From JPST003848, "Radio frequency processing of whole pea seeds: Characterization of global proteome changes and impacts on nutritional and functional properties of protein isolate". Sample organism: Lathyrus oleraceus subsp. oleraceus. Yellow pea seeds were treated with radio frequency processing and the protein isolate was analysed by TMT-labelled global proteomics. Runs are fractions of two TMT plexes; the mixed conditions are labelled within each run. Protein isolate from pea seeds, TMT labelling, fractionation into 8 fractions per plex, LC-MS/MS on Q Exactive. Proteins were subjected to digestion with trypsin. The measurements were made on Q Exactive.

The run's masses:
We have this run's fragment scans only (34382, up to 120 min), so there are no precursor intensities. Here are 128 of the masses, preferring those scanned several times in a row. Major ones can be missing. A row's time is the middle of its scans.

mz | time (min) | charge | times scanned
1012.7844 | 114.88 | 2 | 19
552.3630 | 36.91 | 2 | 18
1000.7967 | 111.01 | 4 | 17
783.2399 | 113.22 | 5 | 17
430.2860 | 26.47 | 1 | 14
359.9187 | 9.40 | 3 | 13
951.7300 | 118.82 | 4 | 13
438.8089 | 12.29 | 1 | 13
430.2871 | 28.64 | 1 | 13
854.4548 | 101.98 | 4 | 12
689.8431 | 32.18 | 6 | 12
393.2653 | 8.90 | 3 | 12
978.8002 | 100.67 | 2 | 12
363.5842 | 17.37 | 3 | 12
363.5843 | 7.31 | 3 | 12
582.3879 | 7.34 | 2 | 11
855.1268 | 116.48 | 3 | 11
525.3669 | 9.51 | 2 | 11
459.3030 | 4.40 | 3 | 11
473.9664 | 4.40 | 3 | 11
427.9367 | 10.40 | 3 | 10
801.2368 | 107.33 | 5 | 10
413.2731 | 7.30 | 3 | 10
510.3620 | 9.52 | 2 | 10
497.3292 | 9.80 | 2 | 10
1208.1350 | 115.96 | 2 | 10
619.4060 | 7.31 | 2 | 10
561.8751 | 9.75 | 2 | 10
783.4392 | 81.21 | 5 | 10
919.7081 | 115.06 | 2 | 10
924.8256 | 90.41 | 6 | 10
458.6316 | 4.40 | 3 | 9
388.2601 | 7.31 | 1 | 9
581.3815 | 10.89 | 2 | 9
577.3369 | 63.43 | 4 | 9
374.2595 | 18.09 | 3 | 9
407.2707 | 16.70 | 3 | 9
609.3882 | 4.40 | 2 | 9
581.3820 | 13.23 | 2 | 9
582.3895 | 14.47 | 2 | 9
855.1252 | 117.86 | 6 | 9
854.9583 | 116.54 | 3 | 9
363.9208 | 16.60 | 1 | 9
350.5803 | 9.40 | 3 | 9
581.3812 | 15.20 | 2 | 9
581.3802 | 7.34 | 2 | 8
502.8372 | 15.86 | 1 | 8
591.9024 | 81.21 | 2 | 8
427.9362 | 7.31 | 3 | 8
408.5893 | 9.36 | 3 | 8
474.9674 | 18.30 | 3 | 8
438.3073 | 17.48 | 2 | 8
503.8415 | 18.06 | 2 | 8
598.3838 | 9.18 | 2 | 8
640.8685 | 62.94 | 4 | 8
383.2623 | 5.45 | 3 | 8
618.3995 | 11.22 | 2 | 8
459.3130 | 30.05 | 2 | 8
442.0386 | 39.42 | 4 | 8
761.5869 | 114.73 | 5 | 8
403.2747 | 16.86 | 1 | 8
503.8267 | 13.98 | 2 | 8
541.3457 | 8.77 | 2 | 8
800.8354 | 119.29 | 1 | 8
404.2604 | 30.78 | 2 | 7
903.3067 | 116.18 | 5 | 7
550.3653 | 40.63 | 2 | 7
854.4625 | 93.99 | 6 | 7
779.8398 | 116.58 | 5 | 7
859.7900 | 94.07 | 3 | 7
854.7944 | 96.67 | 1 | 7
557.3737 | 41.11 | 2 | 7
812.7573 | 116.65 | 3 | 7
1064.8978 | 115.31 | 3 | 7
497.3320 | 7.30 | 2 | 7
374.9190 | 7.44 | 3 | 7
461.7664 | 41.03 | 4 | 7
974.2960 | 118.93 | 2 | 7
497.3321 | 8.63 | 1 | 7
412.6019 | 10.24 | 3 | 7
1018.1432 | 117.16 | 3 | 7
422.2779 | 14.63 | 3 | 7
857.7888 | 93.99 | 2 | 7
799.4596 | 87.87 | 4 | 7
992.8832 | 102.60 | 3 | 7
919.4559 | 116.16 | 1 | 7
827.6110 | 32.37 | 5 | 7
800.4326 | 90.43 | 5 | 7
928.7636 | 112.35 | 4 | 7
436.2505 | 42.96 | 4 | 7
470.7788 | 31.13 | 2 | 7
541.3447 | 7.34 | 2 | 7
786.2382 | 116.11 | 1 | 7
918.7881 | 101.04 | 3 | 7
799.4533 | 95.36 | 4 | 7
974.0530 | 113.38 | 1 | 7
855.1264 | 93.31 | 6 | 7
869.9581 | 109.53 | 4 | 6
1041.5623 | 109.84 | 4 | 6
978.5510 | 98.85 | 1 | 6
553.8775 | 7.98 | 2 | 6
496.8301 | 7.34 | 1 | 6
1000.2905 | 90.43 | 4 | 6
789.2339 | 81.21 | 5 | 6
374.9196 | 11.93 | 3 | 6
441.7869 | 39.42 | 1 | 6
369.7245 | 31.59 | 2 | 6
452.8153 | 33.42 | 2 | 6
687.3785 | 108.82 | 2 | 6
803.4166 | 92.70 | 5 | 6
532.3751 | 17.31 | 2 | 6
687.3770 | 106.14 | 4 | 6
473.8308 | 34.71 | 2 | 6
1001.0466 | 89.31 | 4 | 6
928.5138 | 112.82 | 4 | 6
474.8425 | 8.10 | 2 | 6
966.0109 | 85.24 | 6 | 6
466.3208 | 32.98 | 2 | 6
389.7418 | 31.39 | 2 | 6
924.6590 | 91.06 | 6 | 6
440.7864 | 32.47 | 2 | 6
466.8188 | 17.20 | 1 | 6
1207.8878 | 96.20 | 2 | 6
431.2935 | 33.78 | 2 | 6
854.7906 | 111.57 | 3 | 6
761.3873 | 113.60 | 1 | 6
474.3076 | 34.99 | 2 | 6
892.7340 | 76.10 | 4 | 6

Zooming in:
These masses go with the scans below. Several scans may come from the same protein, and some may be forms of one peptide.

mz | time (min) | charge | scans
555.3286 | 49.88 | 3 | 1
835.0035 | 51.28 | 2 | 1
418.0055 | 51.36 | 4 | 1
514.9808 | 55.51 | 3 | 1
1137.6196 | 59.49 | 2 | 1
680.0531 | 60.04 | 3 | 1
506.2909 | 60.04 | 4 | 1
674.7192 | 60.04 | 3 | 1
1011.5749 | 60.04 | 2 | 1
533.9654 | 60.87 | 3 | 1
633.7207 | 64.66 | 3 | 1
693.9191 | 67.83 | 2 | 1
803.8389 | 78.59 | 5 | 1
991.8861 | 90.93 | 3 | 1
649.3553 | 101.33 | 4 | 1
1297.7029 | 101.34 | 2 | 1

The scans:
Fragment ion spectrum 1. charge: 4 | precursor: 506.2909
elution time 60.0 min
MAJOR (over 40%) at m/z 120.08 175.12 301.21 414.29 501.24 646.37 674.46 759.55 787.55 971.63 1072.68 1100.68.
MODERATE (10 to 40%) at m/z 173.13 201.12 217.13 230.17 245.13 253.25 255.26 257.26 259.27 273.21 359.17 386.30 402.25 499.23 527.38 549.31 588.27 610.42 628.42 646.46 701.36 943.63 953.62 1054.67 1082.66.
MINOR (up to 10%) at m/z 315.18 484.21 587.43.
Fragment ions:
120.08,imm. F
173.13,SL-CO internal
175.12,y(1)
201.12,SL internal
217.13,PF-CO internal
230.17,tag ion
245.13,PF internal
315.18,y(5)-NH3++
359.17,PFN internal
402.25,y(3)
549.31,y(4)
587.43,b(1)
646.37,y(5)
646.46,a(2)
674.46,b(2)
759.55,a(3)
787.55,b(3)
943.63,a(5)
953.62,b(5)-H2O
971.63,b(5)
1072.68,a(6)
1082.66,b(6)-H2O
1100.68,b(6)
Likeliest peptide: [TMT6plex]-K[TMT6plex]SLPSEFEPFNLR (99%)

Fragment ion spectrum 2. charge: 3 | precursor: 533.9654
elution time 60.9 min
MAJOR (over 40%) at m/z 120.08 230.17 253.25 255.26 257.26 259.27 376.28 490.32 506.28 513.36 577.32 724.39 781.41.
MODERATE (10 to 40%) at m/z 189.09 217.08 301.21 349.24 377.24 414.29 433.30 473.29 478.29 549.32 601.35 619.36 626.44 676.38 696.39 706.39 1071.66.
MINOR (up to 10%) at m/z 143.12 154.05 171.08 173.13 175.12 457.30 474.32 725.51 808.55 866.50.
Fragment ions:
120.08,imm. F
189.09,SE-CO internal
217.08,SE internal
230.17,tag ion
349.24,a(1)
376.28,y(1)
377.24,b(1)
473.29,y(2)-NH3
478.29,a(2)
490.32,y(2)
506.28,b(2)
549.32,a(3)
577.32,b(3)
601.35,y(3)-H2O
619.36,y(3)
696.39,a(4)
706.39,y(4)
724.39,b(4)
781.41,b(5)
Likeliest peptide: [TMT6plex]-FEAFGLSENK[TMT6plex] (99%)
Probable co-eluting peptide: [TMT6plex]-AIVIVTVNEGK[TMT6plex], charge 3, m/z 534.34; its peaks: b(2) 414.29, y(2) 433.30, b(3) 513.36, b(4) 626.44, y(4) 676.38, b(5) 725.51

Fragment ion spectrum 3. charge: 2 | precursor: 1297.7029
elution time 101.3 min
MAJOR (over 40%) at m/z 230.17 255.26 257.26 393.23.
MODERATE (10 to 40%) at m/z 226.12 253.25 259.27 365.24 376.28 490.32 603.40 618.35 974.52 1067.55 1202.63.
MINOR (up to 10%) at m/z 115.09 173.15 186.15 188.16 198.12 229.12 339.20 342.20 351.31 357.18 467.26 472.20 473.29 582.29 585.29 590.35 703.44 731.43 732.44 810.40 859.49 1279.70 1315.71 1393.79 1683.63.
Fragment ions:
230.17,tag ion
339.20,PQL internal
342.20,LDI internal
357.18,LQD internal
365.24,a(1)
376.28,y(1)
393.23,b(1)
467.26,PQLQ internal
472.20,QDLD internal
473.29,y(2)-NH3
490.32,y(2)
582.29,PQLQD internal
590.35,a(3)
603.40,y(3)
618.35,b(3)
703.44,a(4)
731.43,b(4)
732.44,y(4)
859.49,b(5)
974.52,b(6)
1067.55,y(7)
1202.63,b(8)
1279.70,y(9)
1315.71,b(9)
Likeliest peptide: [+229.1629]-YPQLQDLDILVSC[+45.9877]VEINK[+229.1629] (90%)

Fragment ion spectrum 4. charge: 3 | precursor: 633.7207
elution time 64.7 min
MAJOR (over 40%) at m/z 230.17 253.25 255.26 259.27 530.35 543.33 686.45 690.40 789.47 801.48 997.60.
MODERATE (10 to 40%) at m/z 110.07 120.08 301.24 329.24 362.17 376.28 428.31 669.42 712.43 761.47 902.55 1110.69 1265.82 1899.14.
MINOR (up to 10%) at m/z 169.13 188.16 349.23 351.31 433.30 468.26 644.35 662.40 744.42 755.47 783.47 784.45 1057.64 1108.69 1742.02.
Fragment ions:
120.08,imm. F
230.17,tag ion
301.24,a(1)
329.24,b(1)
362.17,VDF internal
376.28,y(1)
428.31,b(2)
433.30,y(2)
468.26,PVN[Deamidated]R internal
530.35,y(3)
543.33,b(3)
662.40,a(4)
669.42,y(4)-NH3
686.45,y(4)
690.40,b(4)
761.47,a(5)
784.45,y(5)-NH3
789.47,b(5)
801.48,y(5)
902.55,b(6)
997.60,y(7)
1110.69,y(8)
1899.14,parent
Likeliest peptide: [TMT6plex]-VVDFVIPVN[Deamidated]RPGK[TMT6plex] (99%)

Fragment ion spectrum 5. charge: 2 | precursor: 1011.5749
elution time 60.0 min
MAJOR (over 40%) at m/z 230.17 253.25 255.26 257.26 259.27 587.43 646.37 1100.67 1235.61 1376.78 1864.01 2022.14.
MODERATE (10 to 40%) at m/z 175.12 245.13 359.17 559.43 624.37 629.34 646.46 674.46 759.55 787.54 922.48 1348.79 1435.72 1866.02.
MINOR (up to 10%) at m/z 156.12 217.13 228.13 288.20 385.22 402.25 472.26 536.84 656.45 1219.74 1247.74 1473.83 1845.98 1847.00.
The same neutral mass as scan 1, in a different charge state and at about the same time. The peaks in common include that scan's b(1), b(2), b(3), b(6), y(1), y(3) and y(5).
Fragment ions:
175.12,y(1)
217.13,PF-CO internal
228.13,NL internal
230.17,tag ion
245.13,PF internal
288.20,y(2)
359.17,PFN internal
385.22,y(3)-NH3
402.25,y(3)
472.26,PFNL internal
559.43,a(1)
587.43,b(1)
624.37,b(7)++
629.34,y(5)-NH3
646.37,y(5)
646.46,a(2)
656.45,b(2)-H2O
674.46,b(2)
759.55,a(3)
787.54,b(3)
922.48,y(7)
1100.67,b(6)
1219.74,a(7)
1235.61,y(10)
1247.74,b(7)
1348.79,a(8)
1376.78,b(8)
1435.72,y(12)
1473.83,b(9)
2022.14,parent
Likeliest peptide: [TMT6plex]-K[TMT6plex]SLPSEFEPFNLR (99%)

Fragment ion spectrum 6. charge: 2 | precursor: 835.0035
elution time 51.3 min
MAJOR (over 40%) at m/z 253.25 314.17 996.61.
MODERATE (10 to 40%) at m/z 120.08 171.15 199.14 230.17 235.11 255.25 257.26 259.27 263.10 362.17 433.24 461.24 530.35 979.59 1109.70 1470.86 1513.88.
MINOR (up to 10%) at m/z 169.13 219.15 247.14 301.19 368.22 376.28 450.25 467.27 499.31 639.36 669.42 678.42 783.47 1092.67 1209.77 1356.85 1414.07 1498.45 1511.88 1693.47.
Fragment ions:
120.08,imm. F
171.15,a(2)
199.14,b(2)
219.15,FV-CO internal
230.17,tag ion
235.11,DF-CO internal
247.14,FV internal
263.10,DF internal
314.17,b(3)
362.17,VDF internal
376.28,y(1)
433.24,a(4)
461.24,b(4)
467.27,PVNR internal
530.35,y(3)
669.42,y(4)-NH3
678.42,y(10)++
783.47,y(5)-NH3
979.59,y(7)-NH3
996.61,y(7)
1092.67,y(8)-NH3
1109.70,y(8)
1470.86,y(11)
Likeliest peptide: VVDFVIPVNRPGK[TMT6plex] (99%)

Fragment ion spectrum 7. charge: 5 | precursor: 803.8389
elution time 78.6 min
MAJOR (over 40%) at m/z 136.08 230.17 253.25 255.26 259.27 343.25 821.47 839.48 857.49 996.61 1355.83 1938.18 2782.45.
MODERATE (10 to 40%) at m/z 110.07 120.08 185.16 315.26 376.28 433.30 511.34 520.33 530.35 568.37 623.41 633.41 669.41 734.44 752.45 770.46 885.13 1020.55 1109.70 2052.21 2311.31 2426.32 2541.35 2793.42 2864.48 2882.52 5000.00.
Compared with scan 6, this peptide measures about 2346.17 Da heavier. Recurring here: scan 6's y(1), y(3), y(7) and y(8).
Fragment ions:
120.08,imm. F
136.08,imm. Y
230.17,tag ion
315.26,a(1)
343.25,b(1)
376.28,y(1)
433.30,y(2)
511.34,b(3)
530.35,y(3)
568.37,b(4)
669.41,b(5)
752.45,b(6)-H2O
770.46,b(6)
839.48,b(7)-H2O
857.49,b(7)
996.61,y(7)
1020.55,b(8)
1109.70,y(8)
1355.83,y(10)
1938.18,y(15)
2311.31,y(18)
2426.32,y(19)
2541.35,y(20)
2882.52,y(23)
Likeliest peptide: [TMT6plex]-IPAGTTSYLVNQDDEEDLRVVDFVIPVNRPGK[TMT6plex] (99%)

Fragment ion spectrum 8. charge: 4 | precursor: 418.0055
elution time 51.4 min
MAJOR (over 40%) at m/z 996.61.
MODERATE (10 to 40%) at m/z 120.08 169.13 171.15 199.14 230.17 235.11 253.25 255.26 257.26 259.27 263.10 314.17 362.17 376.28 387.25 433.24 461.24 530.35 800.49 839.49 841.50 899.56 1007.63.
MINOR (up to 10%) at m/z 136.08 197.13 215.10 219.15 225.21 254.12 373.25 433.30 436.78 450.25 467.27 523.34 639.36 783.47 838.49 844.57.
Same neutral mass as scan 6, in a different charge state and at about the same time. Shared peaks include that scan's b(2), b(3), b(4), y(1), y(3) and y(7).
Fragment ions:
120.08,imm. F
169.13,PV-CO internal
171.15,a(2)
197.13,PV internal
199.14,b(2)
215.10,VD internal
230.17,tag ion
235.11,DF-CO internal
263.10,DF internal
314.17,b(3)
362.17,VDF internal
376.28,y(1)
433.24,a(4)
433.30,y(2)
461.24,b(4)
467.27,PVNR internal
530.35,y(3)
783.47,y(5)-NH3
800.49,y(5)
899.56,y(6)
996.61,y(7)
Likeliest peptide: VVDFVIPVNRPGK[TMT6plex] (99%)

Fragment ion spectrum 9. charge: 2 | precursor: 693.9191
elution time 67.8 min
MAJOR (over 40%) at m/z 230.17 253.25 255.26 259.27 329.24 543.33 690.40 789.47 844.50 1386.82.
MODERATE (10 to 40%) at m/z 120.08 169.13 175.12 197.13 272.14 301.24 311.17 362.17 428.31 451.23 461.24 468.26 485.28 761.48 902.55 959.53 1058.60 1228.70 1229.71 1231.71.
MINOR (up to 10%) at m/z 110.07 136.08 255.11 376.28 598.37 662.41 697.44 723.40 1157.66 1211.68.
Against scan 4, this peptide measures about 512.32 Da lighter. Recurring here: scan 4's b(1), b(2), b(3), b(4), b(5) and b(6). Moved by the same mass: scan 4's y(7) to 485.28 (y(4) here), y(8) to 598.37 (y(5) here).
Fragment ions:
120.08,imm. F
169.13,PV-CO internal
175.12,y(1)
197.13,PV internal
230.17,tag ion
272.14,y(2)-NH3
301.24,a(1)
311.17,PVN internal
329.24,b(1)
362.17,VDF internal
428.31,b(2)
461.24,VDFV internal
468.26,y(4)-NH3
485.28,y(4)
543.33,b(3)
598.37,y(5)
662.41,a(4)
690.40,b(4)
697.44,y(6)
761.48,a(5)
789.47,b(5)
844.50,y(7)
902.55,b(6)
959.53,y(8)
1058.60,y(9)
Likeliest peptide: [TMT6plex]-VVDFVIPVNR (99%)

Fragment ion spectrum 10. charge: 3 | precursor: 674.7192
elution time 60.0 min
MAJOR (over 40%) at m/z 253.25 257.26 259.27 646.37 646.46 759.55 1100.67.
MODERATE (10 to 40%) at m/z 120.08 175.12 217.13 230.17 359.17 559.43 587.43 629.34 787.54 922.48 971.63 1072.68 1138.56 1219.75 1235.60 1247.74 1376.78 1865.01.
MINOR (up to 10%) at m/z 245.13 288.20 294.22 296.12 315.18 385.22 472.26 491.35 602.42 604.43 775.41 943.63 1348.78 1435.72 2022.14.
Same neutral mass as scan 5, at another charge and at about the same time. Recurring here: that scan's b(7), b(8), y(1), y(2), y(5), y(7), y(10) and y(12).
Fragment ions:
120.08,imm. F
175.12,y(1)
217.13,PF-CO internal
230.17,tag ion
245.13,PF internal
288.20,y(2)
294.22,b(1)++
315.18,y(5)-NH3++
359.17,PFN internal
385.22,y(3)-NH3
472.26,PFNL internal
559.43,a(1)
587.43,b(1)
629.34,y(5)-NH3
646.37,y(5)
646.46,a(2)
759.55,a(3)
775.41,y(6)
787.54,b(3)
922.48,y(7)
943.63,a(5)
971.63,b(5)
1072.68,a(6)
1100.67,b(6)
1138.56,y(9)
1219.75,a(7)
1235.60,y(10)
1247.74,b(7)
1376.78,b(8)
1435.72,y(12)
2022.14,parent
Likeliest peptide: [TMT6plex]-K[TMT6plex]SLPSEFEPFNLR (99%)

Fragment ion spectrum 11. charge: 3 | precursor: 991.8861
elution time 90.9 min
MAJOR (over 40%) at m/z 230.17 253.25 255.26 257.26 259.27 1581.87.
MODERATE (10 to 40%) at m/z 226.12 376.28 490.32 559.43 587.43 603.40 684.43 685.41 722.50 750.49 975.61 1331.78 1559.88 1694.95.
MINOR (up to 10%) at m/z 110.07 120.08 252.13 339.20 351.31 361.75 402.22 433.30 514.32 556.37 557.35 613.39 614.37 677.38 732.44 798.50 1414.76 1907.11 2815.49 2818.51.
Fragment ions:
230.17,tag ion
339.20,PQL internal
376.28,y(1)
490.32,y(2)
559.43,a(1)
587.43,b(1)
603.40,y(3)
722.50,a(2)
732.44,y(4)
750.49,b(2)
975.61,b(4)
1331.78,b(7)
1581.87,b(9)
1694.95,b(10)
1907.11,b(12)
Likeliest peptide: [TMT6plex]-K[TMT6plex]YPQLQDLDILVSC[Methylthio]VEINK[TMT6plex] plus a sodium ion in place of a proton (+21.982 Da), site not determined (40%)

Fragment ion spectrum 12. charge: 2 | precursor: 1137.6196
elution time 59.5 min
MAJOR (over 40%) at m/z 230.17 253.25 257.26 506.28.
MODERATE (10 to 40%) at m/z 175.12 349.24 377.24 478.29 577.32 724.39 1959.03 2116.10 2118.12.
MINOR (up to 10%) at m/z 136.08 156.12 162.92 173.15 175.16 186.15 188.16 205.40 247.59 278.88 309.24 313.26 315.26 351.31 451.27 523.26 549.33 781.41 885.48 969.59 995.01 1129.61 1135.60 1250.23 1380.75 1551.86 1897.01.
Relative to scan 2, the neutral mass is about 674.35 Da heavier. Recurring here: that scan's b(1), b(2), b(3), b(4) and b(5). Shifted by that mass: scan 2's y(4) to 1380.75 (y(9) here).
Fragment ions:
136.08,imm. Y
175.12,y(1)
230.17,tag ion
349.24,a(1)
377.24,b(1)
451.27,y(3)
478.29,a(2)
506.28,b(2)
549.33,a(3)
577.32,b(3)
724.39,b(4)
781.41,b(5)
1380.75,y(9)
Likeliest peptide: [TMT6plex]-FEAFGLSENK[TMT6plex]NQYLR (99%)

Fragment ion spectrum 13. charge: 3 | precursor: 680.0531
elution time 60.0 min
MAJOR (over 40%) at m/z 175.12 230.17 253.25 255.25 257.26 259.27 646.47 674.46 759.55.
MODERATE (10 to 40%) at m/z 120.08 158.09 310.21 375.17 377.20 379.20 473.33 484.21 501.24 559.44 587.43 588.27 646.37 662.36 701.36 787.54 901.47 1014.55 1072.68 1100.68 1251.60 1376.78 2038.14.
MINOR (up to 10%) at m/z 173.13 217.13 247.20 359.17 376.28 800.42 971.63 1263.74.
Relative to scan 10, the neutral mass is about 16.00 Da heavier. The peaks in common include that scan's b(1), b(3), b(5), b(6), b(8) and y(1). Moved by the same mass: that scan's y(5) to 662.36, y(10) to 1251.60.
Fragment ions:
120.08,imm. F
158.09,y(1)-NH3
175.12,y(1)
230.17,tag ion
375.17,P[Oxidation]FN internal
559.44,a(1)
587.43,b(1)
646.47,a(2)
662.36,y(5)
674.46,b(2)
759.55,a(3)
787.54,b(3)
971.63,b(5)
1072.68,a(6)
1100.68,b(6)
1251.60,y(10)
1376.78,b(8)
2038.14,parent
Likeliest peptide: [TMT6plex]-K[TMT6plex]SLPSEFEP[Oxidation]FNLR (70%)

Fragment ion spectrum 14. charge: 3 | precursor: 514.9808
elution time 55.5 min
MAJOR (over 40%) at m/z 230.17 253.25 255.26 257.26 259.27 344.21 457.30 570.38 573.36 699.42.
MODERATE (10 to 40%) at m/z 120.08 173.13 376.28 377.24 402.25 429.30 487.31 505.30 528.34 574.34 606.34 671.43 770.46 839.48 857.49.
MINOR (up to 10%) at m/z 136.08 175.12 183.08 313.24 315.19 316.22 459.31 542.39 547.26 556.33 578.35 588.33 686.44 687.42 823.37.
Fragment ions:
230.17,tag ion
316.22,a(1)
344.21,b(1)
376.28,y(1)
429.30,a(2)
457.30,b(2)
459.31,y(2)
542.39,a(3)
556.33,y(3)-NH3
570.38,b(3)
573.36,y(3)
671.43,a(4)
686.44,y(4)
699.42,b(4)
770.46,b(5)
839.48,b(6)-H2O
857.49,b(6)
Likeliest peptide: [TMT6plex]-NILEASLNT[Dehydrated]K[TMT6plex] (90%)

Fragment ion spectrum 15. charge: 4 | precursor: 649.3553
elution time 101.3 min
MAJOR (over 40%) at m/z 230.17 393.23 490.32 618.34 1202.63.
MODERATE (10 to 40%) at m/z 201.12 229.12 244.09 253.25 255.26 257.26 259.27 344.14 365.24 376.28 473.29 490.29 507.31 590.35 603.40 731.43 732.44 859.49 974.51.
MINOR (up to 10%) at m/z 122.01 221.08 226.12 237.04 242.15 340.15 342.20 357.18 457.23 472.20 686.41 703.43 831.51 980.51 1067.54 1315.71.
The same neutral mass as scan 3, at another charge and at about the same time. Shared peaks include scan 3's b(6), b(8), b(9), y(1), y(2), y(3), y(4) and y(7).
Fragment ions:
201.12,DL-CO internal
226.12,PQ internal
229.12,DL internal
230.17,tag ion
237.04,SC[+45.9877] internal
242.15,QL internal
244.09,QD internal
342.20,LDI internal
344.14,DLD internal
357.18,LQD internal
365.24,a(1)
376.28,y(1)
393.23,b(1)
457.23,DLDI internal
472.20,QDLD internal
473.29,y(2)-NH3
490.29,b(2)
490.32,y(2)
590.35,a(3)
603.40,y(3)
618.34,b(3)
703.43,a(4)
731.43,b(4)
732.44,y(4)
831.51,y(5)
859.49,b(5)
974.51,b(6)
980.51,y(6)
1067.54,y(7)
1202.63,b(8)
1315.71,b(9)
Likeliest peptide: [+229.1629]-YPQLQDLDILVSC[+45.9877]VEINK[+229.1629] (90%)

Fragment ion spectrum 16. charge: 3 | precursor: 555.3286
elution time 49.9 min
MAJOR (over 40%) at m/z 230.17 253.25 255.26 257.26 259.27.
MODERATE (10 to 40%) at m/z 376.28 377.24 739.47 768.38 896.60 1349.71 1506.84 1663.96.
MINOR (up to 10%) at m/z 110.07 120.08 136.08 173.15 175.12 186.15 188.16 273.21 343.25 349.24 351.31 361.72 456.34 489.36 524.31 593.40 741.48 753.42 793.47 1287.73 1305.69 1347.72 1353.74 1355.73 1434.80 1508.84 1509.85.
Fragment ions:
120.08,imm. F
136.08,imm. Y
230.17,tag ion
349.24,a(1)
376.28,y(1)
377.24,b(1)
524.31,b(2)
768.38,b(4)
896.60,y(3)
1287.73,y(6)
1663.96,parent
Likeliest peptide: [TMT6plex]-FFEDYK[TMT6plex]K[TMT6plex] (90%)

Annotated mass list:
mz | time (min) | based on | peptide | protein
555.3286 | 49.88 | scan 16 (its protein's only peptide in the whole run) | [TMT6plex]-FFEDYK[TMT6plex]K[TMT6plex] | inorganic diphosphatase (A0A9D4YKK0) (rests on one peptide)
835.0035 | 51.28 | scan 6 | VVDFVIPVNRPGK[TMT6plex] | CVCA
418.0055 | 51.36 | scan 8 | VVDFVIPVNRPGK[TMT6plex] | CVCA
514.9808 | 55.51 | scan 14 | [TMT6plex]-NILEASLNT[Dehydrated]K[TMT6plex] | CVCA
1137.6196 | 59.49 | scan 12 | [TMT6plex]-FEAFGLSENK[TMT6plex]NQYLR | CVCA
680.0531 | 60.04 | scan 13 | [TMT6plex]-K[TMT6plex]SLPSEFEP[Oxidation]FNLR (uncertain) | CVCA, if the peptide is right
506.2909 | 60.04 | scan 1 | [TMT6plex]-K[TMT6plex]SLPSEFEPFNLR | CVCA
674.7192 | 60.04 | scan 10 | [TMT6plex]-K[TMT6plex]SLPSEFEPFNLR | CVCA
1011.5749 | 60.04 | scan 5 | [TMT6plex]-K[TMT6plex]SLPSEFEPFNLR | CVCA
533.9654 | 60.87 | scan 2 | [TMT6plex]-FEAFGLSENK[TMT6plex] | CVCA
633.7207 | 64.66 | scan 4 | [TMT6plex]-VVDFVIPVN[Deamidated]RPGK[TMT6plex] | CVCA
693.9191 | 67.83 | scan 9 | [TMT6plex]-VVDFVIPVNR | CVCA
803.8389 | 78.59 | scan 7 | [TMT6plex]-IPAGTTSYLVNQDDEEDLRVVDFVIPVNRPGK[TMT6plex] | CVCA
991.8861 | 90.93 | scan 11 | [TMT6plex]-K[TMT6plex]YPQLQDLDILVSC[Methylthio]VEINK[TMT6plex] + a sodium ion in place of a proton (+21.982 Da) (site open) (only a guess) | CVCA, if the peptide is right
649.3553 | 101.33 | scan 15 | [+229.1629]-YPQLQDLDILVSC[+45.9877]VEINK[+229.1629] | CVCA
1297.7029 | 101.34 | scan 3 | [+229.1629]-YPQLQDLDILVSC[+45.9877]VEINK[+229.1629] | CVCA

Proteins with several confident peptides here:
- Scans 1, 2, 3, 4, 5, 6, 7, 8, 9, 10, 12, 14 and 15: 8 peptides of Convicilin (CVCA, P13915). These scans cover residues 246-292, 297-306, 361-373 and 395-412 of its 571 residues. Scans 11 and 13 may belong here too.